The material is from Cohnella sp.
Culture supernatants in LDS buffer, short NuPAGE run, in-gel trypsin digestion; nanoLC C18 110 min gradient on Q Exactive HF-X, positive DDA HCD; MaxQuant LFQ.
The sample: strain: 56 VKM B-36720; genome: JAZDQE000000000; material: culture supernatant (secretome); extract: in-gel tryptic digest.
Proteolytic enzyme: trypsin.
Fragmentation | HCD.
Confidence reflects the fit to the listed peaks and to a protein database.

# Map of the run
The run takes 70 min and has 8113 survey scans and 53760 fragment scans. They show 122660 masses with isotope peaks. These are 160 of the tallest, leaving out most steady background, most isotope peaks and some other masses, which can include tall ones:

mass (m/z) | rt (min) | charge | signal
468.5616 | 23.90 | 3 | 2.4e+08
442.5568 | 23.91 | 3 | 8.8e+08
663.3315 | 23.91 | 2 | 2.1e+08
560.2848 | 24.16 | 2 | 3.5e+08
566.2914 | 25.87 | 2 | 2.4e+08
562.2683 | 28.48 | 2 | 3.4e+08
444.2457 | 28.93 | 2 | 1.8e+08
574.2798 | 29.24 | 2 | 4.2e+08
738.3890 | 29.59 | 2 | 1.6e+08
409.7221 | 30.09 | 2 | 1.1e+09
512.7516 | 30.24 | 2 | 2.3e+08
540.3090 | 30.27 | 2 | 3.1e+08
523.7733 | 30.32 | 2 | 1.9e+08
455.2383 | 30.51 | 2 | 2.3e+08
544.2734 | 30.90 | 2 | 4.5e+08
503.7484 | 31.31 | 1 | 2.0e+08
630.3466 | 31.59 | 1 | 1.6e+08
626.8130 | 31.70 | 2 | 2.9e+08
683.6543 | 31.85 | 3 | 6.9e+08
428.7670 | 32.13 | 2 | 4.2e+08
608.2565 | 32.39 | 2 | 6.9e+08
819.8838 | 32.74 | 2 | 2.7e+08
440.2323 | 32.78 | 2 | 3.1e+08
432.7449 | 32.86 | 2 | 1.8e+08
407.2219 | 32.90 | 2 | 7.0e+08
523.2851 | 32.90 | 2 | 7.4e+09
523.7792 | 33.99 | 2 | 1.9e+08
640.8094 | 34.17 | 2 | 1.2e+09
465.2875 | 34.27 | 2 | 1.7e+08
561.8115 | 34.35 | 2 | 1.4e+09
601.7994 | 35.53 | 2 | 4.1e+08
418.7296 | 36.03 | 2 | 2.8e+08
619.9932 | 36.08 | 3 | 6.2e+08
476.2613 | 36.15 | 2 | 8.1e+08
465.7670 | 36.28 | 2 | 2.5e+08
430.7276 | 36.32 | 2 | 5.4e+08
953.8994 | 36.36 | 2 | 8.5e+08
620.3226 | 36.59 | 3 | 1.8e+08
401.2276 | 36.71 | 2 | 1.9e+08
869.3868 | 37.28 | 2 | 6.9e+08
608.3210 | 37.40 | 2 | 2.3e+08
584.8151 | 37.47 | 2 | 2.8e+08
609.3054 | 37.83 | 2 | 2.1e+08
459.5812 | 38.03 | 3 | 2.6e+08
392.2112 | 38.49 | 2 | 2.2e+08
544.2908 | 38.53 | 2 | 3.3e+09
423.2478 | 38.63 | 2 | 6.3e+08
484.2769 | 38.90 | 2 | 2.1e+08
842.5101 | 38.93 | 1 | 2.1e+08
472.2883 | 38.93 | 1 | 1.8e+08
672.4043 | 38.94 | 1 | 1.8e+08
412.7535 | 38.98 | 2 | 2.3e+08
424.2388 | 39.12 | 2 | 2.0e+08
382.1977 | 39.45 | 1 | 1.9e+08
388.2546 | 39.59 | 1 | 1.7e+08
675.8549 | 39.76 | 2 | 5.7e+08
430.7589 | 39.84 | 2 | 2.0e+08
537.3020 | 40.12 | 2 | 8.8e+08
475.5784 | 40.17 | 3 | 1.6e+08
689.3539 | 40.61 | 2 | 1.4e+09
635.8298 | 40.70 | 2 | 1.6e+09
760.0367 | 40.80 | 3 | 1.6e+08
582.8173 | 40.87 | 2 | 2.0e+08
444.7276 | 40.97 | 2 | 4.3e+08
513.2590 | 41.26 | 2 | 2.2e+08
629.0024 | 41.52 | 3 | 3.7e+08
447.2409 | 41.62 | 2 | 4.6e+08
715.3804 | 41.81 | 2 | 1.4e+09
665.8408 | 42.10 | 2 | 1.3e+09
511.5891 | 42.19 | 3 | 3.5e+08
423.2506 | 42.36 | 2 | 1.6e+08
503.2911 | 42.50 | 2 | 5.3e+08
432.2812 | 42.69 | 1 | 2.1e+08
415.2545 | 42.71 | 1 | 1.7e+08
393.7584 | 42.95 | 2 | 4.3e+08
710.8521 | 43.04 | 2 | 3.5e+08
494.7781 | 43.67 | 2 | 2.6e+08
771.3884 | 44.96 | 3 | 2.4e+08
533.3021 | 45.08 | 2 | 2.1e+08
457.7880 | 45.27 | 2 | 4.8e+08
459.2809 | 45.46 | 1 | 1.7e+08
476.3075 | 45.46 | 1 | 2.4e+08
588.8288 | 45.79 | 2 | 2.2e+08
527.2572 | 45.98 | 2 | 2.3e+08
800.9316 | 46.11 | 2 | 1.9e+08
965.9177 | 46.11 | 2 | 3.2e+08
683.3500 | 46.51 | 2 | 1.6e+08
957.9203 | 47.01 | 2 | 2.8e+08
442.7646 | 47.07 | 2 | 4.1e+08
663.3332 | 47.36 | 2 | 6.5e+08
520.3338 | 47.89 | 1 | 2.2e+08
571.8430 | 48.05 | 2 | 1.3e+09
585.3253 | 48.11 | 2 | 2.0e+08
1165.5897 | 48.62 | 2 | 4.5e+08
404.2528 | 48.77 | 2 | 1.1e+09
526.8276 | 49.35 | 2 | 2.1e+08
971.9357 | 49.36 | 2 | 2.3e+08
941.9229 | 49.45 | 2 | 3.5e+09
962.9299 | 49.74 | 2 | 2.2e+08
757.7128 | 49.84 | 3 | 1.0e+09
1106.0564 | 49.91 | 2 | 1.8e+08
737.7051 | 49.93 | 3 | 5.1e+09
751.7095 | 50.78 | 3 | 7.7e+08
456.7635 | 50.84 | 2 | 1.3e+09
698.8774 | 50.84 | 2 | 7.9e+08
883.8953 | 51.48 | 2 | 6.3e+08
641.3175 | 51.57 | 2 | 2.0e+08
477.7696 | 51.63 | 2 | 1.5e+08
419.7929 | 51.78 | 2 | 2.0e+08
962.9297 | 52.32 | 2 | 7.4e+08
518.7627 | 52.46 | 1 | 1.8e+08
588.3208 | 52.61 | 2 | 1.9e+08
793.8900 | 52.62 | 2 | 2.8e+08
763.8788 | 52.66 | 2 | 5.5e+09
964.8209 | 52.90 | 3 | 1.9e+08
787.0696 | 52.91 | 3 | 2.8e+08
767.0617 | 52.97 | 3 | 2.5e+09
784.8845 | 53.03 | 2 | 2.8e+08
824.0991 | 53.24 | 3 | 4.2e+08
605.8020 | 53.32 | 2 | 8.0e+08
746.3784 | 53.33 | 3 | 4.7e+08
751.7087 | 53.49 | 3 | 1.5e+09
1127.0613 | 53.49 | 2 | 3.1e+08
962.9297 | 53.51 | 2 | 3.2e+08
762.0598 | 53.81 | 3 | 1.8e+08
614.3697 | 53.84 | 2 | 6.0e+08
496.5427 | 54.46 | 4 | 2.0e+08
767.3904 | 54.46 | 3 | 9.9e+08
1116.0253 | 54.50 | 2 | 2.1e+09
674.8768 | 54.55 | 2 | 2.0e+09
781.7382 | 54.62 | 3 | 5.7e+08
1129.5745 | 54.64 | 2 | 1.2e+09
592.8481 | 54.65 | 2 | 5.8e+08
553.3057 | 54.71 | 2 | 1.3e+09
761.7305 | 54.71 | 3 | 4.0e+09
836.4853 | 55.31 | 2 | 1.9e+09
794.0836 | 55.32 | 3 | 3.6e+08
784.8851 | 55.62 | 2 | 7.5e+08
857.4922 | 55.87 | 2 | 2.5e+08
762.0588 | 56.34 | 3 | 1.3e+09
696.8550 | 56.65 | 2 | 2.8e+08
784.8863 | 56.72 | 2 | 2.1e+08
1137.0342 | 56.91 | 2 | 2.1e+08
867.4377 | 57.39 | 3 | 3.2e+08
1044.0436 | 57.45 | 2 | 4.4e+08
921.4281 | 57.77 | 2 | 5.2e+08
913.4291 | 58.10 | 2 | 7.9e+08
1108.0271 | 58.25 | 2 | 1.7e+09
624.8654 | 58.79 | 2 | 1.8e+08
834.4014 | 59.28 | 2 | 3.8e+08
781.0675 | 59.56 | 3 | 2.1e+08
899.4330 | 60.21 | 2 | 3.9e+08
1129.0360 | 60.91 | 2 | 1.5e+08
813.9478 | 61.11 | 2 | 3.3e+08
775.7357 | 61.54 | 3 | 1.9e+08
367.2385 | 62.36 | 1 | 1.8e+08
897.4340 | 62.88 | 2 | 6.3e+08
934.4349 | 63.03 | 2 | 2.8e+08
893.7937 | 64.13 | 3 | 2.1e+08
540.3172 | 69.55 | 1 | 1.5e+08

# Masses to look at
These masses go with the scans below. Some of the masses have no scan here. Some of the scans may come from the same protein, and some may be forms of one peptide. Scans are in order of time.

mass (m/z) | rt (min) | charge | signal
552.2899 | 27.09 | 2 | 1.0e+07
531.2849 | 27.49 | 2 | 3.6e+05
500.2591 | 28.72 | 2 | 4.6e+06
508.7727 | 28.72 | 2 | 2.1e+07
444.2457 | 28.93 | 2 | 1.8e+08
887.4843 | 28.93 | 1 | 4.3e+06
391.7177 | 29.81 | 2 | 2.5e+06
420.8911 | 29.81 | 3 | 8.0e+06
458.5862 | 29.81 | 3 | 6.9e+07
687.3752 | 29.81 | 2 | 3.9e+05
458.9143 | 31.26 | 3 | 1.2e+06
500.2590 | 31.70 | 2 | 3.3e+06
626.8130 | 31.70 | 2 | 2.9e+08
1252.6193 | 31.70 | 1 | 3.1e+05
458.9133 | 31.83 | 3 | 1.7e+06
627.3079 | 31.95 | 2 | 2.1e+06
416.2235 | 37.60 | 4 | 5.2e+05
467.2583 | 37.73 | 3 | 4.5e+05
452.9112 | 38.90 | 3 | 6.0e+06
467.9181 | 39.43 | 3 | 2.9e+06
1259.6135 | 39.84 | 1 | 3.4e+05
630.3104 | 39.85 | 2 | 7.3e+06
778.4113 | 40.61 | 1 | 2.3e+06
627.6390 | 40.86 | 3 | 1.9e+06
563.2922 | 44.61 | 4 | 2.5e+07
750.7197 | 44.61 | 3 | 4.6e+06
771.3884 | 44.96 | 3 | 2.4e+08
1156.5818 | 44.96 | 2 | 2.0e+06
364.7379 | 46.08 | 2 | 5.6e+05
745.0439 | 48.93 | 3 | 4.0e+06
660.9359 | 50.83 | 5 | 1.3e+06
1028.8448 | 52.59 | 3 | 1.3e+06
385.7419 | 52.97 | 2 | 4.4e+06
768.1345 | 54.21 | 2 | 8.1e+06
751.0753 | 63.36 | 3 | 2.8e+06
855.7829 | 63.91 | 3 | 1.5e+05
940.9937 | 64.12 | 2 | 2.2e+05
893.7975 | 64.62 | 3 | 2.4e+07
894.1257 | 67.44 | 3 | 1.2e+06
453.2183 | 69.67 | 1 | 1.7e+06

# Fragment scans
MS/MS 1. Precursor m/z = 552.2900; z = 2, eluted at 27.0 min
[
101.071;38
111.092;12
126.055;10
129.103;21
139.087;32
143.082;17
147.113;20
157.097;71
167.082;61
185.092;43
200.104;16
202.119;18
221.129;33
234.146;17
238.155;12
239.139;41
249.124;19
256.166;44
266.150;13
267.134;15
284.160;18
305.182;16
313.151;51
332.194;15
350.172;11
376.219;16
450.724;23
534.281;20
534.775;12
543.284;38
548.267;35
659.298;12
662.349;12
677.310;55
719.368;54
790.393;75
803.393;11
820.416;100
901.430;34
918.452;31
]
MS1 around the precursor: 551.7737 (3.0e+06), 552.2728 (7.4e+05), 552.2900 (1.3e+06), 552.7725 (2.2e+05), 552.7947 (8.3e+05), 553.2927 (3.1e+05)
Potential peptides:
* (ac)-QLTGNTAAASK, probability 0.45
Peak assignments: 147.11 (y1) | 234.15 (y2) | 305.18 (y3) | 376.22 (y4) | 662.35 (y7) | 719.37 (y8) | 820.42 (y9) | 284.16 (b2) | 129.10 (y1-H2O) | 803.39 (y9-NH3) | 266.15 (b2-H2O) | 267.13 (b2-NH3) | 143.08 (a1) | 256.17 (a2) | 543.28 (precursor-H2O^2) | 101.07 (Q immonium)

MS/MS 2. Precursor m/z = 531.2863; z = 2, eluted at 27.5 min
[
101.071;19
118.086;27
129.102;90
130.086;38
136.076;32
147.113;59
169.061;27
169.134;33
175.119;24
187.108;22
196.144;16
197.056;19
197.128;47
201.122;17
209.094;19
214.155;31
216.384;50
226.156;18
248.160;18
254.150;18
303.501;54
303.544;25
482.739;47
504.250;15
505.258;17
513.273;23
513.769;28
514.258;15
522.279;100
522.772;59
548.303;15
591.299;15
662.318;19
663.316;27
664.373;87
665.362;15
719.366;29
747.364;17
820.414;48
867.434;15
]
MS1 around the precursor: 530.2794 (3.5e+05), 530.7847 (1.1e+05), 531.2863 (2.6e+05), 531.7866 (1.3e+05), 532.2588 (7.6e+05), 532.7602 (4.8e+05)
Potential peptides:
* QLTGNTAAASK, probability 0.90
Peak assignments: 147.11 (y1) | 548.30 (y6) | 719.37 (y8) | 820.41 (y9) | 514.26 (b5) | 129.10 (y1-H2O) | 130.09 (y1-NH3) | 101.07 (a1) | 214.16 (a2) | 522.28 (precursor-H2O^2) | 522.77 (precursor-NH3^2)

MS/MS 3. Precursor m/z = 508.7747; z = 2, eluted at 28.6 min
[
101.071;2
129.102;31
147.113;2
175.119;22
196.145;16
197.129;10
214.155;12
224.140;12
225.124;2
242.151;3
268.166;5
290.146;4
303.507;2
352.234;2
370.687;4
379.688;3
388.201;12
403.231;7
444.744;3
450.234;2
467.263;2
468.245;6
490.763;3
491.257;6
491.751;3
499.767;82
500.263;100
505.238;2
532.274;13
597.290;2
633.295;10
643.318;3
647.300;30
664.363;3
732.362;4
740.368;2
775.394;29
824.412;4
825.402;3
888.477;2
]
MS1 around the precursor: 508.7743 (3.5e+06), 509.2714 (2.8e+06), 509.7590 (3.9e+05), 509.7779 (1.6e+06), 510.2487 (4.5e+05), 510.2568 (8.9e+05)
Potential peptides:
* QLKDEIDR, probability 0.99
Peak assignments: 175.12 (y1) | 290.15 (y2) | 403.23 (y3) | 532.27 (y4) | 647.30 (y5) | 775.39 (y6) | 388.20 (y6^2) | 888.48 (y7) | 444.74 (y7^2) | 242.15 (b2) | 379.69 (y6-NH3^2) | 224.14 (b2-H2O) | 225.12 (b2-NH3) | 352.23 (b3-H2O) | 467.26 (b4-H2O) | 468.25 (b4-NH3) | 597.29 (b5-NH3) | 824.41 (b7-H2O) | 825.40 (b7-NH3) | 101.07 (a1) | 214.16 (a2) | 499.77 (precursor-H2O^2) | 500.26 (precursor-NH3^2)

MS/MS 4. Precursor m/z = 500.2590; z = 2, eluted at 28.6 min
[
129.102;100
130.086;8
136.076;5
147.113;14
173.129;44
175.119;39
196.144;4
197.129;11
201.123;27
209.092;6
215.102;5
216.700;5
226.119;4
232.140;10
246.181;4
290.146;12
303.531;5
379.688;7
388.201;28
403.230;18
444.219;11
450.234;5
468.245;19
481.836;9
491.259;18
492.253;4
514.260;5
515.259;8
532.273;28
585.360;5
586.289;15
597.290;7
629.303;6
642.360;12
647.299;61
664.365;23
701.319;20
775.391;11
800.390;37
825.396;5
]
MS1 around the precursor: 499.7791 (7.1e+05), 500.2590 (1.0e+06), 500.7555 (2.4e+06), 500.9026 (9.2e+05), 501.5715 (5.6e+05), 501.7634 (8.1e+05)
Against scan 3, the neutral mass is about 17.03 Da lighter. The peaks in common include that scan's y1, y2, y3, y4, y5, y6 and y6^2.
Potential peptides:
* (pyro)-QLKDEIDR, probability 0.99
Peak assignments: 175.12 (y1) | 290.15 (y2) | 403.23 (y3) | 532.27 (y4) | 647.30 (y5) | 775.39 (y6) | 388.20 (y6^2) | 468.25 (b4) | 597.29 (b5) | 825.40 (b7) | 514.26 (y4-H2O) | 379.69 (y6-NH3^2) | 450.23 (b4-H2O) | 197.13 (a2) | 491.26 (precursor-H2O^2)

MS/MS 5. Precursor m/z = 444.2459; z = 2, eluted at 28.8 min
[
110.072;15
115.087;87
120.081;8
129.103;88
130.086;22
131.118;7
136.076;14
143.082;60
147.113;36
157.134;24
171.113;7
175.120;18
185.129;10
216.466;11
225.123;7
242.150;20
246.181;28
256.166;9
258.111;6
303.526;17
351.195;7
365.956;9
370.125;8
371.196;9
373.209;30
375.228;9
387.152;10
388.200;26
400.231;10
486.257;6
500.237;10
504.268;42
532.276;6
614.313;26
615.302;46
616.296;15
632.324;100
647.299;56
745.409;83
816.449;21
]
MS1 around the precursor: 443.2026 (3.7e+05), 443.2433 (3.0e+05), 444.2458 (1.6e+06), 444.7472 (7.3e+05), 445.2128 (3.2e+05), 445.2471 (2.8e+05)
Potential peptides:
* AAIQEEVK, probability 0.99
Peak assignments: 147.11 (y1) | 246.18 (y2) | 375.23 (y3) | 504.27 (y4) | 632.32 (y5) | 745.41 (y6) | 373.21 (y6^2) | 816.45 (y7) | 143.08 (b2) | 256.17 (b3) | 129.10 (y1-H2O) | 130.09 (y1-NH3) | 486.26 (y4-H2O) | 614.31 (y5-H2O) | 615.30 (y5-NH3) | 115.09 (a2) | 157.13 (int AI-CO) | 185.13 (int AI) | 242.15 (int IQ) | 258.11 (int QE) | 371.20 (int IQE) | 387.15 (int QEE) | 500.24 (int IQEE)

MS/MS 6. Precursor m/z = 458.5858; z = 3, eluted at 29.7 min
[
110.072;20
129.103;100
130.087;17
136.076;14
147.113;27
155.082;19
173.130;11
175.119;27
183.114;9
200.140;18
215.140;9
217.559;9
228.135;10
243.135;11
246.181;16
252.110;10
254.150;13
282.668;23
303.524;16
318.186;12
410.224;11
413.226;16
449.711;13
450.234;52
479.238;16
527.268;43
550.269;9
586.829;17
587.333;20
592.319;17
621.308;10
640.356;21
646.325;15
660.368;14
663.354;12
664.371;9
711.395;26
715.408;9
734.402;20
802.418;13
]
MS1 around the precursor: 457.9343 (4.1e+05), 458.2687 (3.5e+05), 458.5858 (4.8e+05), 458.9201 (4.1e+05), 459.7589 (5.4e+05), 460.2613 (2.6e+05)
Potential peptides:
* INHNIAALNTHR, probability 0.99
Peak assignments: 175.12 (y1) | 413.23 (y3) | 527.27 (y4) | 640.36 (y5) | 711.40 (y6) | 228.14 (b2) | 479.24 (b4) | 592.32 (b5) | 663.35 (b6) | 734.40 (b7) | 646.33 (b6-NH3) | 200.14 (a2) | 110.07 (H immonium)

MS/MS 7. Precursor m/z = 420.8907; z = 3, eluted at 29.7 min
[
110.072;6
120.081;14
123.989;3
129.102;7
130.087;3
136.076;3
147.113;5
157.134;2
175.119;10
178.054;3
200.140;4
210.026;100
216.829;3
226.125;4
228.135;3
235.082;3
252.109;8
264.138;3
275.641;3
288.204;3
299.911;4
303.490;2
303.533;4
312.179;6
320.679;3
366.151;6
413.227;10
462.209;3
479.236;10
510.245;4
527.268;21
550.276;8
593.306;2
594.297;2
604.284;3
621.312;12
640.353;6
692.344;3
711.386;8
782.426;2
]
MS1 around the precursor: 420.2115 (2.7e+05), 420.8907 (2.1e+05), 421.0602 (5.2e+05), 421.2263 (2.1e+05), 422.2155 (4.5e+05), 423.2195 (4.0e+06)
Compared with scan 6, this peptide measures about 113.09 Da lighter. The two peak together, so the shorter may have broken off the longer in the ion source. The peaks in common include scan 6's y1, y3, y4, y5 and y6. Moved by the same mass: that scan's b4 to 366.15 (b3 here), b5 to 479.24 (b4 here), b6 to 550.28 (b5 here), b7 to 621.31 (b6 here).
Potential peptides:
* NHNIAALNTHR, probability 0.99
Peak assignments: 175.12 (y1) | 312.18 (y2) | 413.23 (y3) | 527.27 (y4) | 264.14 (y4^2) | 640.35 (y5) | 320.68 (y5^2) | 711.39 (y6) | 782.43 (y7) | 252.11 (b2) | 366.15 (b3) | 479.24 (b4) | 550.28 (b5) | 275.64 (b5^2) | 621.31 (b6) | 510.25 (y4-NH3) | 235.08 (b2-NH3) | 462.21 (b4-NH3) | 604.28 (b6-NH3) | 200.14 (int NI-CO) | 228.14 (int NI) | 110.07 (H immonium)

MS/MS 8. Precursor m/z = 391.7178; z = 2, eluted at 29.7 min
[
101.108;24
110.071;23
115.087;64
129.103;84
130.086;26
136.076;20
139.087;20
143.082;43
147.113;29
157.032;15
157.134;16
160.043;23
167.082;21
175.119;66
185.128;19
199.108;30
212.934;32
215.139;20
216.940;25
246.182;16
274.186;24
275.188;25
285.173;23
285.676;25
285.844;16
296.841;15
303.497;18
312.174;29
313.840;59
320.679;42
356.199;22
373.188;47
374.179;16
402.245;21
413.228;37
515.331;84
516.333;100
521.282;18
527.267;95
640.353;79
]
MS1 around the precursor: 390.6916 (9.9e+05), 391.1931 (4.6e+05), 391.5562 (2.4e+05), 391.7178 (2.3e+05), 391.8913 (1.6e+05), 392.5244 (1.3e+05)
Compared with scan 7, this peptide measures about 478.23 Da lighter. The two peak together, so the shorter may have broken off the longer in the ion source. The peaks in common include that scan's y1, y2, y3, y4, y5 and y5^2. Shifted by that mass: scan 7's b6 to 143.08 (b2 here).
Potential peptides:
* AALNTHR, probability 0.99
Peak assignments: 175.12 (y1) | 312.17 (y2) | 413.23 (y3) | 527.27 (y4) | 640.35 (y5) | 320.68 (y5^2) | 356.20 (y6^2) | 143.08 (b2) | 115.09 (a2) | 110.07 (H immonium)

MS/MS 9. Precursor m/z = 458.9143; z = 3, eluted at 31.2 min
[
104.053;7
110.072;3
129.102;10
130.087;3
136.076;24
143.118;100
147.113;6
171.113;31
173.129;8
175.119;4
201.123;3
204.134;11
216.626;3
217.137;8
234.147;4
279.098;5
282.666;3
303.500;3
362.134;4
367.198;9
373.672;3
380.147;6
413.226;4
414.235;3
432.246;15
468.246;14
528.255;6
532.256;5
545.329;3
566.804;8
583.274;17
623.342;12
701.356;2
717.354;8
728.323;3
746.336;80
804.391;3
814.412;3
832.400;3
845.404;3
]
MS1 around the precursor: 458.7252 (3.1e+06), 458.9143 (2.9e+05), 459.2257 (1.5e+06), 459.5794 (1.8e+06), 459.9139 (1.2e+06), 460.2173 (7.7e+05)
Potential peptides:
* INHNIAALN(deam)THR, probability 0.40
* GIWGHLLEYTGK as its M+1 isotope, probability 0.20
Peak assignments, assuming the first: 175.12 (y1) | 413.23 (y3) | 528.26 (y4) | 717.35 (b7-NH3) | 110.07 (H immonium)

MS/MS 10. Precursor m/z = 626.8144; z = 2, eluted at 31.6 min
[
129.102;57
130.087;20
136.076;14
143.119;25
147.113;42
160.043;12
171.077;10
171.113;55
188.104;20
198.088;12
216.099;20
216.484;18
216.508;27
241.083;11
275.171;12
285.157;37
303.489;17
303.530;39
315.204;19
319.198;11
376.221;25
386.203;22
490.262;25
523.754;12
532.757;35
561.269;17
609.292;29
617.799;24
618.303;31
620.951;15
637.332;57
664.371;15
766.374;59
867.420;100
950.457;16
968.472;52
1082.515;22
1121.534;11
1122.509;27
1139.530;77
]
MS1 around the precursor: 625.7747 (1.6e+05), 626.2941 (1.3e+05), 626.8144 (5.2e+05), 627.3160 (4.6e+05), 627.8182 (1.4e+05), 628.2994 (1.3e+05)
Potential peptides:
* IGNTTEFNTQK, probability 0.99
Peak assignments: 147.11 (y1) | 275.17 (y2) | 376.22 (y3) | 490.26 (y4) | 637.33 (y5) | 766.37 (y6) | 867.42 (y7) | 968.47 (y8) | 1082.52 (y9) | 1139.53 (y10) | 171.11 (b2) | 285.16 (b3) | 386.20 (b4) | 129.10 (y1-H2O) | 130.09 (y1-NH3) | 950.46 (y8-H2O) | 532.76 (y9-H2O^2) | 1121.53 (y10-H2O) | 1122.51 (y10-NH3) | 561.27 (y10-H2O^2) | 143.12 (a2) | 618.30 (precursor-NH3^2) | 188.10 (int NT-CO) | 198.09 (int NT-H2O) | 216.10 (int NT)

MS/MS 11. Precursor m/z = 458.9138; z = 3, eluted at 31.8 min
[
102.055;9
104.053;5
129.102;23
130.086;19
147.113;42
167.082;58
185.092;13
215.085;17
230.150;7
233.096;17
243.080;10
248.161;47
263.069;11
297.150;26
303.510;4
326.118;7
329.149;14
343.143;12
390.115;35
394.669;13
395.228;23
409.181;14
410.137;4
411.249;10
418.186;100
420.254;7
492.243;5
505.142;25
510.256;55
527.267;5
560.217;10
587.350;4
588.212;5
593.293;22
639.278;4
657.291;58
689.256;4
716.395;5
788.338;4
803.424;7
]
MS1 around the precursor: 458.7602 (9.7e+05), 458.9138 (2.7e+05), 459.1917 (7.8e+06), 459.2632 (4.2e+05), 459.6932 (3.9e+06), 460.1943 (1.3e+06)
Potential peptides:
* TMVEYLNKFTK as its M+1 isotope, probability 0.50
Peak assignments: 147.11 (y1) | 248.16 (y2) | 395.23 (y3) | 233.10 (b2) | 129.10 (y1-H2O) | 130.09 (y1-NH3) | 230.15 (y2-H2O) | 215.09 (b2-H2O) | 102.06 (E immonium) | 104.05 (M immonium)

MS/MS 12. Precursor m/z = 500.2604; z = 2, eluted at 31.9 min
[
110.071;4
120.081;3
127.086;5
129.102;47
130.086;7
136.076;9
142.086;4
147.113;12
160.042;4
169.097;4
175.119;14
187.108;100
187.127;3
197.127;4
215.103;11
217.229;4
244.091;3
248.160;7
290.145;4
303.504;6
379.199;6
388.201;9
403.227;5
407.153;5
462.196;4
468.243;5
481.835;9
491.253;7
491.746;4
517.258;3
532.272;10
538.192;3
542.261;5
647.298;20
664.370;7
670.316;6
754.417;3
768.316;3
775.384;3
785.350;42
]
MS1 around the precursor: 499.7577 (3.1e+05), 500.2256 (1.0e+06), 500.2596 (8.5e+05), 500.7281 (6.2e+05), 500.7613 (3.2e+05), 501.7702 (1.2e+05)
The same precursor as scan 4, but 3 min later. Recurring here: scan 4's b4, y1, y2, y3, y4, y5, y6 and y6^2.
Potential peptides:
* (pyro)-QLKDEIDR, probability 0.99
Peak assignments: 175.12 (y1) | 290.15 (y2) | 403.23 (y3) | 532.27 (y4) | 647.30 (y5) | 775.38 (y6) | 388.20 (y6^2) | 468.24 (b4) | 379.20 (y6-H2O^2) | 197.13 (a2) | 491.25 (precursor-H2O^2) | 491.75 (precursor-NH3^2)

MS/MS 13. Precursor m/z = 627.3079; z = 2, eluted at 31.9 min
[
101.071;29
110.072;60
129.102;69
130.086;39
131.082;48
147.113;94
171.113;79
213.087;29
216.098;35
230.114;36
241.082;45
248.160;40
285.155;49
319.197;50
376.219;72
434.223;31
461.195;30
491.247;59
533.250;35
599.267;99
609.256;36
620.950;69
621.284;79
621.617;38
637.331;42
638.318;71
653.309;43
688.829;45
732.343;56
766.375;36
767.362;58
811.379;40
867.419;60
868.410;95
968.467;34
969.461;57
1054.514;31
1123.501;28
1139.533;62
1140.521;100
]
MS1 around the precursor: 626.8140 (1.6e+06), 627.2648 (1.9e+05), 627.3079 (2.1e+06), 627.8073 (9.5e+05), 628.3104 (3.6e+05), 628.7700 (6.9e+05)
Against scan 10, this peptide measures about 0.99 Da heavier. Recurring here: that scan's b2, b3, y1 and y3. Shifted by that mass: scan 10's y4 to 491.25, y5 to 638.32, y6 to 767.36, y7 to 868.41, y8 to 969.46.
Potential peptides:
* IGNTTEFN(deam)TQK, probability 0.95
Peak assignments: 147.11 (y1) | 376.22 (y3) | 491.25 (y4) | 638.32 (y5) | 767.36 (y6) | 868.41 (y7) | 969.46 (y8) | 1140.52 (y10) | 171.11 (b2) | 285.16 (b3) | 129.10 (y1-H2O) | 130.09 (y1-NH3) | 621.28 (y5-NH3) | 533.25 (y9-H2O^2) | 1123.50 (y10-NH3) | 599.27 (b6-NH3) | 216.10 (int NT) | 230.11 (int TQ) | 101.07 (Q immonium)

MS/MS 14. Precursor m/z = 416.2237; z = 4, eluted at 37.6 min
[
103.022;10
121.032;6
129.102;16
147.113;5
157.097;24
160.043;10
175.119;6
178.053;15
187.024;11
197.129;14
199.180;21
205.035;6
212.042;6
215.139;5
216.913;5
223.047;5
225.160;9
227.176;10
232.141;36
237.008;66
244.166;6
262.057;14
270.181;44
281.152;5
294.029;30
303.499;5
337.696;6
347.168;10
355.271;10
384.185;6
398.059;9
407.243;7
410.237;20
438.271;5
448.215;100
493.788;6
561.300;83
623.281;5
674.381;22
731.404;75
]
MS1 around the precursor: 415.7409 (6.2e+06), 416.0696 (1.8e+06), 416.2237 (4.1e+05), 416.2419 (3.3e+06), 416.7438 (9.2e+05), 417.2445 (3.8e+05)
Potential peptides: none found

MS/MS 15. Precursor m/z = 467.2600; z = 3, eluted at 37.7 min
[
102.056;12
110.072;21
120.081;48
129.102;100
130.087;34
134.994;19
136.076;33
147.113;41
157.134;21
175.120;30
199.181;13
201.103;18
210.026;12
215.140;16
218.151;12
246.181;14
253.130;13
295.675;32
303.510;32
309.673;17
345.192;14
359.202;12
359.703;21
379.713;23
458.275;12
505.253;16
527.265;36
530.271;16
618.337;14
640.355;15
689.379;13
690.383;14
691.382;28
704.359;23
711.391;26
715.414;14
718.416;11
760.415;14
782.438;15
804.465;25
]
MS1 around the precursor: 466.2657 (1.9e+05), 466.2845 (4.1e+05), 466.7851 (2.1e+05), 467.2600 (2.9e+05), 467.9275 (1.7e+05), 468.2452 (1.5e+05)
Relative to scan 6, the neutral mass is about 26.02 Da heavier. Recurring here: that scan's y1, y4, y5 and y6. Shifted by that mass: scan 6's b4 to 505.25, b5 to 618.34, b6 to 689.38, b7 to 760.42.
Potential peptides:
* (+26)-INHNIAALNTHR, probability 0.70
Peak assignments: 175.12 (y1) | 527.27 (y4) | 640.36 (y5) | 711.39 (y6) | 782.44 (y7) | 505.25 (b4) | 253.13 (b4^2) | 618.34 (b5) | 309.67 (b5^2) | 689.38 (b6) | 345.19 (b6^2) | 760.42 (b7) | 110.07 (H immonium)

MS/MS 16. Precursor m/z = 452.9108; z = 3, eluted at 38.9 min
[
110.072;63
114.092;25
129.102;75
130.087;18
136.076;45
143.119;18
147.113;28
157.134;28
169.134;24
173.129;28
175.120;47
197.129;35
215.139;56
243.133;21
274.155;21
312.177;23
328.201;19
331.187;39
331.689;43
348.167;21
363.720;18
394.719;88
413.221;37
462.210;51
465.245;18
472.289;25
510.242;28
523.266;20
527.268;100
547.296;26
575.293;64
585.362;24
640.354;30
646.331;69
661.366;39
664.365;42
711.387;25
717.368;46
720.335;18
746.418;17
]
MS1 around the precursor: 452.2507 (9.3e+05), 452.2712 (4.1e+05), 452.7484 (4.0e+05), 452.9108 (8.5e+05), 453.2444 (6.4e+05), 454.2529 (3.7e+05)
Compared with scan 6, this peptide measures about 17.03 Da lighter. Shared peaks include that scan's y1, y3, y4, y5 and y6. Shifted by that mass: scan 6's b4 to 462.21, b5 to 575.29, b6 to 646.33, b7 to 717.37.
Potential peptides:
* IN(-nh3)HNIAALNTHR, probability 0.60
* INHN(-nh3)IAALNTHR, probability 0.15
Peak assignments, assuming the first: 175.12 (y1) | 312.18 (y2) | 413.22 (y3) | 527.27 (y4) | 640.35 (y5) | 711.39 (y6) | 348.17 (b3) | 462.21 (b4) | 575.29 (b5) | 646.33 (b6) | 717.37 (b7) | 510.24 (y4-NH3) | 547.30 (a5) | 110.07 (H immonium)

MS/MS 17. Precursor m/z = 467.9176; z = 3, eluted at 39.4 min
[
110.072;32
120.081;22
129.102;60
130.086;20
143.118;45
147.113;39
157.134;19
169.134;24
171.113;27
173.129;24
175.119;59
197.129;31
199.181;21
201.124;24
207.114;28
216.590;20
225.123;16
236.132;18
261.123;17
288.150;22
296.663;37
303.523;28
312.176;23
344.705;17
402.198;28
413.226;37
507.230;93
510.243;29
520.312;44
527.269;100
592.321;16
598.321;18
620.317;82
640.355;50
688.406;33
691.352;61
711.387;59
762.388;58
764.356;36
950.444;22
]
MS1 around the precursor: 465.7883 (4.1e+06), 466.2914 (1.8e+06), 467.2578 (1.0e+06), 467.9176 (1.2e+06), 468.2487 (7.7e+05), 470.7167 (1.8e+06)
Relative to scan 6, this peptide measures about 28.00 Da heavier. The peaks in common include that scan's y1, y3, y4, y5 and y6. Moved by the same mass: scan 6's b4 to 507.23, b5 to 620.32, b6 to 691.35, b7 to 762.39.
Potential peptides:
* (fo)-INHNIAALNTHR, probability 0.70
Peak assignments: 175.12 (y1) | 312.18 (y2) | 413.23 (y3) | 207.11 (y3^2) | 527.27 (y4) | 640.36 (y5) | 711.39 (y6) | 507.23 (b4) | 620.32 (b5) | 691.35 (b6) | 762.39 (b7) | 510.24 (y4-NH3) | 592.32 (a5) | 110.07 (H immonium)

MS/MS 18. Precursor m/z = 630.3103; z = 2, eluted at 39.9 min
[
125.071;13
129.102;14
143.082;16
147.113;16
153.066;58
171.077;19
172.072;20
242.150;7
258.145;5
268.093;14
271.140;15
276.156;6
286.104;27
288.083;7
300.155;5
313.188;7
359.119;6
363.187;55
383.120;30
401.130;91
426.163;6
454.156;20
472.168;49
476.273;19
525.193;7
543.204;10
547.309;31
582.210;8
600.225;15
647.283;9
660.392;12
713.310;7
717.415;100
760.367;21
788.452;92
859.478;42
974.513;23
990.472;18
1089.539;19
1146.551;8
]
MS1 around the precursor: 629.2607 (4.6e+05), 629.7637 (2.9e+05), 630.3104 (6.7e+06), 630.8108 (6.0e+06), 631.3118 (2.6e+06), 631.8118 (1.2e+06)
Potential peptides:
* (ac)-AGDDAAGLAISEK, probability 0.85
Peak assignments: 147.11 (y1) | 276.16 (y2) | 363.19 (y3) | 476.27 (y4) | 547.31 (y5) | 660.39 (y6) | 717.42 (y7) | 788.45 (y8) | 974.51 (y10) | 1089.54 (y11) | 171.08 (b2) | 286.10 (b3) | 401.13 (b4) | 472.17 (b5) | 543.20 (b6) | 600.23 (b7) | 713.31 (b8) | 129.10 (y1-H2O) | 258.15 (y2-H2O) | 153.07 (b2-H2O) | 268.09 (b3-H2O) | 383.12 (b4-H2O) | 454.16 (b5-H2O) | 525.19 (b6-H2O) | 582.21 (b7-H2O) | 143.08 (a2) | 242.15 (int AGL) | 288.08 (int GDD) | 313.19 (int AAGL) | 359.12 (int GDDA)

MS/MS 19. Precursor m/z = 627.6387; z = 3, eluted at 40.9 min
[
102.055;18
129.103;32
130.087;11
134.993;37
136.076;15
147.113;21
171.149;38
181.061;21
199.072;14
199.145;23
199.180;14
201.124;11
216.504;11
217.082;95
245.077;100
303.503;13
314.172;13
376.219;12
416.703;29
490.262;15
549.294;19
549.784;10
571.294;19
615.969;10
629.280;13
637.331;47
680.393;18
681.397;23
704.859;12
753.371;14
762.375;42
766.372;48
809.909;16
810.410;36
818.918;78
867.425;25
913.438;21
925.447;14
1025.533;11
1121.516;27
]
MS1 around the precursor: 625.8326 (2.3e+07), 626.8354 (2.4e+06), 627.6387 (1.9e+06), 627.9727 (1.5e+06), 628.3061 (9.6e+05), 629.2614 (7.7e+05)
Relative to scan 10, the neutral mass is about 628.28 Da heavier. Recurring here: scan 10's y1, y3, y4, y5, y6 and y7. Shifted by that mass: that scan's b3 to 913.44 (b8 here).
Potential peptides:
* DEIDRIGNTTEFNTQK, probability 0.99
Peak assignments: 147.11 (y1) | 376.22 (y3) | 490.26 (y4) | 637.33 (y5) | 766.37 (y6) | 867.43 (y7) | 704.86 (y12^2) | 762.38 (y13^2) | 818.92 (y14^2) | 245.08 (b2) | 913.44 (b8) | 129.10 (y1-H2O) | 130.09 (y1-NH3) | 1121.52 (y10-H2O) | 753.37 (y13-H2O^2) | 809.91 (y14-H2O^2) | 810.41 (y14-NH3^2) | 217.08 (a2) | 102.06 (E immonium)

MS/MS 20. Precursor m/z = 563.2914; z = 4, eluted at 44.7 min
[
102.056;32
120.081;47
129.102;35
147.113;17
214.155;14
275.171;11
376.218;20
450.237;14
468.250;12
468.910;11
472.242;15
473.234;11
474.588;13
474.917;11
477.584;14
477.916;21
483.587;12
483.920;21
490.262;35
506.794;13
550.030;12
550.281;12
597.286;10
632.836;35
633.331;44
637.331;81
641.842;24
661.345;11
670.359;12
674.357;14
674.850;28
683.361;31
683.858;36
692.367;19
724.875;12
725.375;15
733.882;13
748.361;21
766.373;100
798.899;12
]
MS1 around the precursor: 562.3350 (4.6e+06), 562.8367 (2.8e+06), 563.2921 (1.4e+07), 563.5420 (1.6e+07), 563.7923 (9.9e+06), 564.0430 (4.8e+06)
Relative to scan 19, the neutral mass is about 369.24 Da heavier. The peaks in common include scan 19's y1, y3, y4, y5 and y6.
Potential peptides:
* QLKDEIDRIGNTTEFNTQK, probability 0.90
Peak assignments: 147.11 (y1) | 275.17 (y2) | 376.22 (y3) | 490.26 (y4) | 637.33 (y5) | 766.37 (y6) | 641.84 (b11^2) | 692.37 (b12^2) | 129.10 (y1-H2O) | 473.23 (y4-NH3) | 748.36 (y6-H2O) | 468.25 (b4-NH3) | 597.29 (b5-NH3) | 632.84 (b11-H2O^2) | 633.33 (b11-NH3^2) | 683.36 (b12-H2O^2) | 683.86 (b12-NH3^2) | 733.88 (b13-H2O^2) | 798.90 (b14-NH3^2) | 214.16 (a2) | 102.06 (E immonium) | 120.08 (F immonium)

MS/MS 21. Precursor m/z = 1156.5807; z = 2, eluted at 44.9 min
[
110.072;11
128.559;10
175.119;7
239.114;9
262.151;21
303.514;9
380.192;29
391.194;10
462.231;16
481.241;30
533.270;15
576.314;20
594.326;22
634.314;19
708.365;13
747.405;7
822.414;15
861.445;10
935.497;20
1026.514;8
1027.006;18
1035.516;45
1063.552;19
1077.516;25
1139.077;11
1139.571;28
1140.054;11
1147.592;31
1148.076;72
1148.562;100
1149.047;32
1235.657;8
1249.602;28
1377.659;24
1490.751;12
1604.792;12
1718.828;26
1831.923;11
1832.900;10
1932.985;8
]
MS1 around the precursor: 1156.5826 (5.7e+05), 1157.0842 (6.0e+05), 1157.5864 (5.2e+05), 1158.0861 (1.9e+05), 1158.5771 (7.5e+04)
Potential peptides:
* LEHTINNLQTASENLTAAESR, probability 0.99
Peak assignments: 175.12 (y1) | 262.15 (y2) | 391.19 (y3) | 462.23 (y4) | 533.27 (y5) | 634.31 (y6) | 747.41 (y7) | 861.45 (y8) | 1077.52 (y10) | 1148.56 (y11) | 1249.60 (y12) | 1377.66 (y13) | 1490.75 (y14) | 1604.79 (y15) | 1718.83 (y16) | 1831.92 (y17) | 1932.99 (y18) | 1035.52 (y19^2) | 380.19 (b3) | 481.24 (b4) | 594.33 (b5) | 708.37 (b6) | 822.41 (b7) | 935.50 (b8) | 1063.55 (b9) | 1235.66 (b11) | 1026.51 (y19-H2O^2) | 1027.01 (y19-NH3^2) | 576.31 (b5-H2O) | 1832.90 (b17-H2O) | 1148.08 (precursor-NH3^2) | 239.11 (int HT) | 110.07 (H immonium)

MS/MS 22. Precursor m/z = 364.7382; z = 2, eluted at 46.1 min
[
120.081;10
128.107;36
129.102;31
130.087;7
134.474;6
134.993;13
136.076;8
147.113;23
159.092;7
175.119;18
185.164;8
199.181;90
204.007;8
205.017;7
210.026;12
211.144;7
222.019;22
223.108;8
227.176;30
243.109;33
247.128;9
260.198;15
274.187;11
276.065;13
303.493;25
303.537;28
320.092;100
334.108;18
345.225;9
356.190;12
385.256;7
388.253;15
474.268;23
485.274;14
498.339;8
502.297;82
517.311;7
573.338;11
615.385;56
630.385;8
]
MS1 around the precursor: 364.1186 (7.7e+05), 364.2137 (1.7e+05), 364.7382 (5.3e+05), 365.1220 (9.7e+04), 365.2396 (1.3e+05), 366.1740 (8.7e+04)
Potential peptides:
* LLNGALK, probability 0.90
Peak assignments: 147.11 (y1) | 260.20 (y2) | 388.25 (y4) | 502.30 (y5) | 615.39 (y6) | 227.18 (b2) | 129.10 (y1-H2O) | 130.09 (y1-NH3) | 485.27 (y5-NH3) | 199.18 (a2) | 243.11 (int NGA)

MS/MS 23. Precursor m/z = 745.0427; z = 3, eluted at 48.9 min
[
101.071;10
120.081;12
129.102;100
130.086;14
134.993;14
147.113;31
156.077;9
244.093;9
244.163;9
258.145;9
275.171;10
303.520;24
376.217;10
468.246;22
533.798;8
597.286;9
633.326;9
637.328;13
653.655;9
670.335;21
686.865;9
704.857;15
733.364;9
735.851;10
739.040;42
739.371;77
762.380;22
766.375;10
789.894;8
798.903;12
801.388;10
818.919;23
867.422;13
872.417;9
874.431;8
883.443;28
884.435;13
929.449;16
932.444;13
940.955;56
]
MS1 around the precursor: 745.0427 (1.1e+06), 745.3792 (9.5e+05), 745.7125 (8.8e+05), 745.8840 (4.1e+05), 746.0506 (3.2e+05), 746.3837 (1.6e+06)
Compared with scan 20, this peptide measures about 17.03 Da lighter. Shared peaks include scan 20's y1, y2, y3, y5 and y6. Shifted by that mass, divided by the ion's charge: that scan's b11^2 to 633.33.
Potential peptides:
* (pyro)-QLKDEIDRIGNTTEFNTQK, probability 0.99
Peak assignments: 147.11 (y1) | 275.17 (y2) | 376.22 (y3) | 637.33 (y5) | 766.38 (y6) | 867.42 (y7) | 704.86 (y12^2) | 762.38 (y13^2) | 818.92 (y14^2) | 883.44 (y15^2) | 940.96 (y16^2) | 670.34 (y17^3) | 468.25 (b4) | 597.29 (b5) | 633.33 (b11^2) | 798.90 (b14^2) | 872.42 (b15^2) | 929.45 (b16^2) | 129.10 (y1-H2O) | 130.09 (y1-NH3) | 258.15 (y2-NH3) | 874.43 (y15-H2O^2) | 932.44 (y16-NH3^2) | 789.89 (b14-H2O^2) | 739.04 (precursor-H2O^3) | 739.37 (precursor-NH3^3) | 101.07 (Q immonium) | 120.08 (F immonium)

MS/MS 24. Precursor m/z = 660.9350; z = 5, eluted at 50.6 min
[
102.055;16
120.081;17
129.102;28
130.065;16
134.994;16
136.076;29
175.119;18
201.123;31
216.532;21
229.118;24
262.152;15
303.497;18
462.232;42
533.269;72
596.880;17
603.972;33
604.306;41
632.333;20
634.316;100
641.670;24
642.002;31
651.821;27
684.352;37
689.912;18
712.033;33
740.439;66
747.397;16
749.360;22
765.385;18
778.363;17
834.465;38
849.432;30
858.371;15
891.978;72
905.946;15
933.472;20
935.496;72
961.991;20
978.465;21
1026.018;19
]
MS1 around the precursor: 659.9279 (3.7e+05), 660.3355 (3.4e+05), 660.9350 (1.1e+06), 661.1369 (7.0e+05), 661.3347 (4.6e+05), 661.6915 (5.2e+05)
Potential peptides:
* SKM(ox)GAVQNRLEHTINNLQTASENLTAAESR as its M+1 isotope, probability 0.75
Peak assignments: 175.12 (y1) | 262.15 (y2) | 462.23 (y4) | 533.27 (y5) | 634.32 (y6) | 747.40 (y7) | 684.35 (b12^2) | 603.97 (b16^3) | 961.99 (b17^2) | 641.67 (b17^3) | 1026.02 (b18^2) | 102.06 (E immonium) | 604.31 (b16^3 M+1) | 642.00 (b17^3 M+1)

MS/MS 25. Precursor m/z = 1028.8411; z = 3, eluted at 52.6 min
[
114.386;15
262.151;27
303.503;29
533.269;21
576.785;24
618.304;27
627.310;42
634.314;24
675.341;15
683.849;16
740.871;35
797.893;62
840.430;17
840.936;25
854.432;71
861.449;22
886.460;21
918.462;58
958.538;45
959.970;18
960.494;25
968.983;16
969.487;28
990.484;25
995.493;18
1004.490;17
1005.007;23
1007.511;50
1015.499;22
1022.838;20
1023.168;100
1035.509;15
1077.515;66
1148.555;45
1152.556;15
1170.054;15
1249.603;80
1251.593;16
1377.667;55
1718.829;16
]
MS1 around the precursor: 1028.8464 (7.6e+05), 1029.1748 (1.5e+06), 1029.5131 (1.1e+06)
Against scan 21, this peptide measures about 772.35 Da heavier. The peaks in common include scan 21's y6, y8, y10, y11, y12, y13, y16 and y19^2. Shifted by that mass: that scan's b3 to 1152.56 (b10 here).
Potential peptides:
* M(ox)GAVQNRLEHTINNLQTASENLTAAESR, probability 0.99
Peak assignments: 262.15 (y2) | 533.27 (y5) | 634.31 (y6) | 861.45 (y8) | 990.48 (y9) | 1077.52 (y10) | 1148.56 (y11) | 1249.60 (y12) | 1377.67 (y13) | 1718.83 (y16) | 1035.51 (y19^2) | 886.46 (b8) | 1015.50 (b9) | 1152.56 (b10) | 576.79 (b10^2) | 627.31 (b11^2) | 683.85 (b12^2) | 740.87 (b13^2) | 797.89 (b14^2) | 854.43 (b15^2) | 918.46 (b16^2) | 968.98 (b17^2) | 618.30 (b11-H2O^2) | 675.34 (b12-NH3^2) | 959.97 (b17-H2O^2) | 995.49 (b18-H2O^2) | 1007.51 (precursor-CH4SO^3) | 1022.84 (precursor-H2O^3) | 1023.17 (precursor-NH3^3) | 969.49 (b17^2 M+1)

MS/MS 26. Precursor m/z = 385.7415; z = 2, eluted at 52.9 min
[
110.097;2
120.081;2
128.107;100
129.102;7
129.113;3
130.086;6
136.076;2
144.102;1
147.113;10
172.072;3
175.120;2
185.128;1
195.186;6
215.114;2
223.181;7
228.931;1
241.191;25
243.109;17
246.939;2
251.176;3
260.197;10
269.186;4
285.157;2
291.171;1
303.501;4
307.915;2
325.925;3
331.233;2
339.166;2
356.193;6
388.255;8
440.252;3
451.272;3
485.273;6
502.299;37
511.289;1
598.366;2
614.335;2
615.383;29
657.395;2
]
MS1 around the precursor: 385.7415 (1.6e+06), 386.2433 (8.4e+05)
Compared with scan 22, the neutral mass is about 42.01 Da heavier. Shared peaks include scan 22's y1, y2, y4, y5 and y6. Shifted by that mass: that scan's b2 to 269.19.
Potential peptides:
* (ac)-LLNGALK, probability 0.85
Peak assignments: 147.11 (y1) | 260.20 (y2) | 331.23 (y3) | 388.26 (y4) | 502.30 (y5) | 615.38 (y6) | 269.19 (b2) | 440.25 (b4) | 511.29 (b5) | 129.10 (y1-H2O) | 130.09 (y1-NH3) | 485.27 (y5-NH3) | 251.18 (b2-H2O) | 128.11 (a1) | 241.19 (a2) | 172.07 (int NG) | 185.13 (int AL) | 243.11 (int NGA) | 285.16 (int LNG) | 356.19 (int LNGA)

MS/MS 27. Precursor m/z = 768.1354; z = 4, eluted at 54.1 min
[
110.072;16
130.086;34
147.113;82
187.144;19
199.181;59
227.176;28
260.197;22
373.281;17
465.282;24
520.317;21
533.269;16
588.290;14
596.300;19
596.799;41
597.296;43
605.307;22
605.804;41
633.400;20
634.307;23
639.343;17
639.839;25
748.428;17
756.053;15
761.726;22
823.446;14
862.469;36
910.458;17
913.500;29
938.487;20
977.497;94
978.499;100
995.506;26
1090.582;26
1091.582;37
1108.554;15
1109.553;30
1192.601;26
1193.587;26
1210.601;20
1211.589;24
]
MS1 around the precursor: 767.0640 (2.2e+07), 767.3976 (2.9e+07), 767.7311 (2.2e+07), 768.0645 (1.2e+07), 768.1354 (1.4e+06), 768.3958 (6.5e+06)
Potential peptides:
* MGAVQNRLEHTINNLQTASENLTAAESR as its M+1 isotope, probability 0.40
* MGAVQNRLEHTINNLQTASEN(deam)LTAAESR, probability 0.05
Peak assignments, assuming the first: 533.27 (y5) | 634.31 (y6) | 910.46 (b16^2) | 110.07 (H immonium)

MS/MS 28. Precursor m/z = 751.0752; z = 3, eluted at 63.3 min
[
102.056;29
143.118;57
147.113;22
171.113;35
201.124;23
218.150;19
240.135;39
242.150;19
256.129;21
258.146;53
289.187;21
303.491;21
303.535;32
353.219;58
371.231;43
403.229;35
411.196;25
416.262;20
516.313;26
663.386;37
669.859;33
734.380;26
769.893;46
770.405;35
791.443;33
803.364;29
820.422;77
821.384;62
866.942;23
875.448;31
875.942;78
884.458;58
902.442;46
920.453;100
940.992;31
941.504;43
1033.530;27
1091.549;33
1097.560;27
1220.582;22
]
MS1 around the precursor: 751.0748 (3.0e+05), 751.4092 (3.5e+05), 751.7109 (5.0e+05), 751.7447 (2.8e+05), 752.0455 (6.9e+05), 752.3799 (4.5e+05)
Potential peptides:
* GISLIQTAEGALNETHSILQR, probability 0.99
Peak assignments: 416.26 (y3) | 1097.56 (y9) | 669.86 (y12^2) | 734.38 (y13^2) | 769.89 (y14^2) | 820.42 (y15^2) | 884.46 (y16^2) | 940.99 (y17^2) | 171.11 (b2) | 258.15 (b3) | 371.23 (b4) | 875.45 (y16-H2O^2) | 875.94 (y16-NH3^2) | 240.14 (b3-H2O) | 353.22 (b4-H2O) | 143.12 (a2) | 201.12 (int IS) | 242.15 (int IQ) | 102.06 (E immonium)

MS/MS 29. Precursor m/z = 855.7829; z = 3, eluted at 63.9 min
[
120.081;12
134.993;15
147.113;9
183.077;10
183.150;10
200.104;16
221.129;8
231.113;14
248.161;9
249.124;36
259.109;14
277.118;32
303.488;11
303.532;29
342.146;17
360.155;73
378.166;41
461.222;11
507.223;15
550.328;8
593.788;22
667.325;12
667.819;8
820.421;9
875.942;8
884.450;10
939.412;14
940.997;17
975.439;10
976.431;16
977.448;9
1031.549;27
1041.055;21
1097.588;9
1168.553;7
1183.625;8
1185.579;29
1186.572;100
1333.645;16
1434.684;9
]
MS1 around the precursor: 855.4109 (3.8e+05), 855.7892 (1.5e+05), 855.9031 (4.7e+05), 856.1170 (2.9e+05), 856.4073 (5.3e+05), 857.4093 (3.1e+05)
Against scan 28, the neutral mass is about 314.12 Da heavier. The peaks in common include scan 28's y15^2, y16^2 and y17^2.
Potential peptides:
* AQDGISLIQTAEGALNETHSILQR, probability 0.90
Peak assignments: 820.42 (y15^2) | 884.45 (y16^2) | 941.00 (y17^2) | 1041.06 (y19^2) | 1183.63 (y22^2) | 200.10 (b2) | 875.94 (y16-NH3^2) | 183.08 (b2-NH3)

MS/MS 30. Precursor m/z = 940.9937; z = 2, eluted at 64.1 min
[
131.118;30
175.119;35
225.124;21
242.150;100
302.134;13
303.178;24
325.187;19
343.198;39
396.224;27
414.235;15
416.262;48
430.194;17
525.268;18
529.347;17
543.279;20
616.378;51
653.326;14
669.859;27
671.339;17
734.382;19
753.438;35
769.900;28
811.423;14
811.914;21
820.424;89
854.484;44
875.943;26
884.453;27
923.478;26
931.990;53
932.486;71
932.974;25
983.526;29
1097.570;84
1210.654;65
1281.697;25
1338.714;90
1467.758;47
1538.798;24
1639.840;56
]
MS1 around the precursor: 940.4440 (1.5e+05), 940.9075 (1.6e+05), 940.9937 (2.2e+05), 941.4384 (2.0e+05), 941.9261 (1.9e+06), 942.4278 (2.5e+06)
Relative to scan 28, this peptide measures about 370.23 Da lighter. The peaks in common include scan 28's y3, y9, y12^2, y13^2, y14^2, y15^2 and y16^2.
Potential peptides:
* IQTAEGALNETHSILQR, probability 0.99
Peak assignments: 175.12 (y1) | 303.18 (y2) | 416.26 (y3) | 529.35 (y4) | 616.38 (y5) | 753.44 (y6) | 854.48 (y7) | 983.53 (y8) | 1097.57 (y9) | 1210.65 (y10) | 1281.70 (y11) | 1338.71 (y12) | 669.86 (y12^2) | 1467.76 (y13) | 734.38 (y13^2) | 1538.80 (y14) | 769.90 (y14^2) | 1639.84 (y15) | 820.42 (y15^2) | 884.45 (y16^2) | 242.15 (b2) | 343.20 (b3) | 414.24 (b4) | 543.28 (b5) | 671.34 (b7) | 811.42 (y15-H2O^2) | 811.91 (y15-NH3^2) | 875.94 (y16-NH3^2) | 225.12 (b2-NH3) | 325.19 (b3-H2O) | 396.22 (b4-H2O) | 525.27 (b5-H2O) | 653.33 (b7-H2O) | 931.99 (precursor-H2O^2) | 932.49 (precursor-NH3^2) | 302.13 (int TAE) | 430.19 (int QTAE)

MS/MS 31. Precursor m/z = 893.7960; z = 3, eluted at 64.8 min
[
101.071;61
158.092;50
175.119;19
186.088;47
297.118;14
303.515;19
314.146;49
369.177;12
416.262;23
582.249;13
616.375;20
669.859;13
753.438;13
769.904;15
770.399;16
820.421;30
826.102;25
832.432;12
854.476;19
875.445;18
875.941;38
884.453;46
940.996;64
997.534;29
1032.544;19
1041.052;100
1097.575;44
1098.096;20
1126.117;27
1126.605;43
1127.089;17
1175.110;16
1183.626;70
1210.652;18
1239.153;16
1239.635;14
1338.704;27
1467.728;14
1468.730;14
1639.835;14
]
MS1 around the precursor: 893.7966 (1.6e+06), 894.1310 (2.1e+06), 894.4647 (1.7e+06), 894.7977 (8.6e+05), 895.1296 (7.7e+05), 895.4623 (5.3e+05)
Relative to scan 29, this peptide measures about 114.04 Da heavier. Recurring here: scan 29's y15^2, y16^2, y17^2, y19^2 and y22^2. Shifted by that mass: scan 29's b2 to 314.15 (b3 here).
Potential peptides:
* NAQDGISLIQTAEGALNETHSILQR, probability 0.99
Peak assignments: 175.12 (y1) | 416.26 (y3) | 616.38 (y5) | 753.44 (y6) | 854.48 (y7) | 1097.58 (y9) | 1210.65 (y10) | 1338.70 (y12) | 669.86 (y12^2) | 1467.73 (y13) | 769.90 (y14^2) | 1639.84 (y15) | 820.42 (y15^2) | 884.45 (y16^2) | 941.00 (y17^2) | 997.53 (y18^2) | 1041.05 (y19^2) | 1126.12 (y21^2) | 1183.63 (y22^2) | 186.09 (b2) | 314.15 (b3) | 875.45 (y16-H2O^2) | 875.94 (y16-NH3^2) | 1032.54 (y19-NH3^2) | 1175.11 (y22-NH3^2) | 1239.15 (y23-NH3^2) | 297.12 (b3-NH3) | 582.25 (b6-NH3) | 158.09 (a2) | 101.07 (Q immonium) | 1468.73 (y13 M+1)

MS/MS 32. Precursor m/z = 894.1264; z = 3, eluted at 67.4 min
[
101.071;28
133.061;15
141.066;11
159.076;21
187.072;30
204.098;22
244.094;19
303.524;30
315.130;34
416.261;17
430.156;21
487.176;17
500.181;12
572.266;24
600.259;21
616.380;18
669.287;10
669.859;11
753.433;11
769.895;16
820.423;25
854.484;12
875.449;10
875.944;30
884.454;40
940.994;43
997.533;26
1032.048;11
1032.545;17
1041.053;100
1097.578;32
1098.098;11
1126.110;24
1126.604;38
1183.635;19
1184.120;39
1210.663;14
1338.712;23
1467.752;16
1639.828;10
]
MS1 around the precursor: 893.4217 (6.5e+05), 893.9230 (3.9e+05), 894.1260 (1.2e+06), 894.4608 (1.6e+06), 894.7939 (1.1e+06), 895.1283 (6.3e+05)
Relative to scan 31, this peptide measures about 0.99 Da heavier. Shared peaks include scan 31's y15, y15^2, y16^2, y17^2, y18^2, y19^2, y21^2 and y22^2. Shifted by that mass: scan 31's b3 to 315.13.
Potential peptides:
* N(deam)AQDGISLIQTAEGALNETHSILQR, probability 0.98
Peak assignments: 416.26 (y3) | 616.38 (y5) | 753.43 (y6) | 854.48 (y7) | 1097.58 (y9) | 1210.66 (y10) | 1338.71 (y12) | 669.86 (y12^2) | 1467.75 (y13) | 769.90 (y14^2) | 1639.83 (y15) | 820.42 (y15^2) | 884.45 (y16^2) | 940.99 (y17^2) | 997.53 (y18^2) | 1041.05 (y19^2) | 1126.11 (y21^2) | 1183.64 (y22^2) | 187.07 (b2) | 315.13 (b3) | 430.16 (b4) | 487.18 (b5) | 600.26 (b6) | 875.45 (y16-H2O^2) | 875.94 (y16-NH3^2) | 1032.05 (y19-H2O^2) | 1032.55 (y19-NH3^2) | 669.29 (b7-H2O) | 159.08 (a2) | 572.27 (a6) | 244.09 (int QD) | 101.07 (Q immonium) | 1126.60 (y21^2 M+1)

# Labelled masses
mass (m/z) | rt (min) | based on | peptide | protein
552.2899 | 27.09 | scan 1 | (ac)-QLTGNTAAASK (only a guess) | Flagellin (A0ABT6TU15), if the peptide is right
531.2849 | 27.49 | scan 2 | QLTGNTAAASK | Flagellin (A0ABT6TU15)
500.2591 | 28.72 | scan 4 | (pyro)-QLKDEIDR | Flagellin (A0ABT6TU15)
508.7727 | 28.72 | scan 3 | QLKDEIDR | Flagellin (A0ABT6TU15)
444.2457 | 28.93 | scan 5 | AAIQEEVK | Flagellin (A0ABT6TU15)
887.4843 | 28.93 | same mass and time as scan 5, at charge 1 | AAIQEEVK | Flagellin (A0ABT6TU15)
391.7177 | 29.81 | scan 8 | AALNTHR | Flagellin (A0ABT6TU15)
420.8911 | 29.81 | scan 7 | NHNIAALNTHR | Flagellin (A0ABT6TU15)
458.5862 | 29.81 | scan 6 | INHNIAALNTHR | Flagellin (A0ABT6TU15)
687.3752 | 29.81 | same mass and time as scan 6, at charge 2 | INHNIAALNTHR | Flagellin (A0ABT6TU15)
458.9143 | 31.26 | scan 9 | INHNIAALN(deam)THR (only a guess) | Flagellin (A0ABT6TU15), if the peptide is right
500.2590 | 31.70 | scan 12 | (pyro)-QLKDEIDR | Flagellin (A0ABT6TU15)
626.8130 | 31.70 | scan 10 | IGNTTEFNTQK | Flagellin (A0ABT6TU15)
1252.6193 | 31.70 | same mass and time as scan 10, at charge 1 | IGNTTEFNTQK | Flagellin (A0ABT6TU15)
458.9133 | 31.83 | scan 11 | TMVEYLNKFTK as its M+1 isotope (uncertain) | -
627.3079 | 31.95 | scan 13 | IGNTTEFN(deam)TQK | Flagellin (A0ABT6TU15)
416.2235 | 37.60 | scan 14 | unknown | -
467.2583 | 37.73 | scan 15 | (+26)-INHNIAALNTHR (uncertain) | Flagellin (A0ABT6TU15), if the peptide is right
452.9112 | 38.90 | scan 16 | IN(-nh3)HNIAALNTHR (uncertain) | Flagellin (A0ABT6TU15), if the peptide is right
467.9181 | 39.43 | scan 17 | (fo)-INHNIAALNTHR (uncertain) | Flagellin (A0ABT6TU15), if the peptide is right
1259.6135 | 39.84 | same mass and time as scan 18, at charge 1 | (ac)-AGDDAAGLAISEK | Flagellin (A0ABT6TU15)
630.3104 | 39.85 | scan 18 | (ac)-AGDDAAGLAISEK | Flagellin (A0ABT6TU15)
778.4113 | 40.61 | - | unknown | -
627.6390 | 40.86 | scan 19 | DEIDRIGNTTEFNTQK | Flagellin (A0ABT6TU15)
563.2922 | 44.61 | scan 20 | QLKDEIDRIGNTTEFNTQK | Flagellin (A0ABT6TU15)
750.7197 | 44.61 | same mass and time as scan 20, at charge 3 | QLKDEIDRIGNTTEFNTQK | Flagellin (A0ABT6TU15)
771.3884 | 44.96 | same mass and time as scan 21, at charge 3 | LEHTINNLQTASENLTAAESR | Flagellin (A0ABT6TU15)
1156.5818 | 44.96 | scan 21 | LEHTINNLQTASENLTAAESR | Flagellin (A0ABT6TU15)
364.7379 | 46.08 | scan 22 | LLNGALK | Flagellin (A0ABT6TU15)
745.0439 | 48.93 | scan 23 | (pyro)-QLKDEIDRIGNTTEFNTQK | Flagellin (A0ABT6TU15)
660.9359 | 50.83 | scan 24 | SKM(ox)GAVQNRLEHTINNLQTASENLTAAESR as its M+1 isotope (uncertain) | Flagellin (A0ABT6TU15), if the peptide is right
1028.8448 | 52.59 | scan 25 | M(ox)GAVQNRLEHTINNLQTASENLTAAESR | Flagellin (A0ABT6TU15)
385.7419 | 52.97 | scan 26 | (ac)-LLNGALK | Flagellin (A0ABT6TU15)
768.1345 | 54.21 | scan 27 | MGAVQNRLEHTINNLQTASENLTAAESR as its M+1 isotope (only a guess) | Flagellin (A0ABT6TU15), if the peptide is right
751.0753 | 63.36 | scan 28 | GISLIQTAEGALNETHSILQR | Flagellin (A0ABT6TU15)
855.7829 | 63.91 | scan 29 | AQDGISLIQTAEGALNETHSILQR | Flagellin (A0ABT6TU15)
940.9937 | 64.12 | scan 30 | IQTAEGALNETHSILQR | Flagellin (A0ABT6TU15)
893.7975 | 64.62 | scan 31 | NAQDGISLIQTAEGALNETHSILQR | Flagellin (A0ABT6TU15)
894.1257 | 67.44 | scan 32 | N(deam)AQDGISLIQTAEGALNETHSILQR | Flagellin (A0ABT6TU15)
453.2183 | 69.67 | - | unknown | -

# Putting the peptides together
- Scans 2, 3, 4, 5, 6, 7, 8, 10, 12, 13, 18, 19, 20, 21, 22, 23, 25, 26, 28, 29, 30, 31 and 32: 17 peptides of Flagellin (KB449_35815, A0ABT6TU15, Cohnella hashimotonis). These scans cover residues 3-25, 39-51, 65-89, 108-141 and 469-496 of its 538 residues. Scans 1, 9, 15, 16, 17, 24 and 27 may belong here too.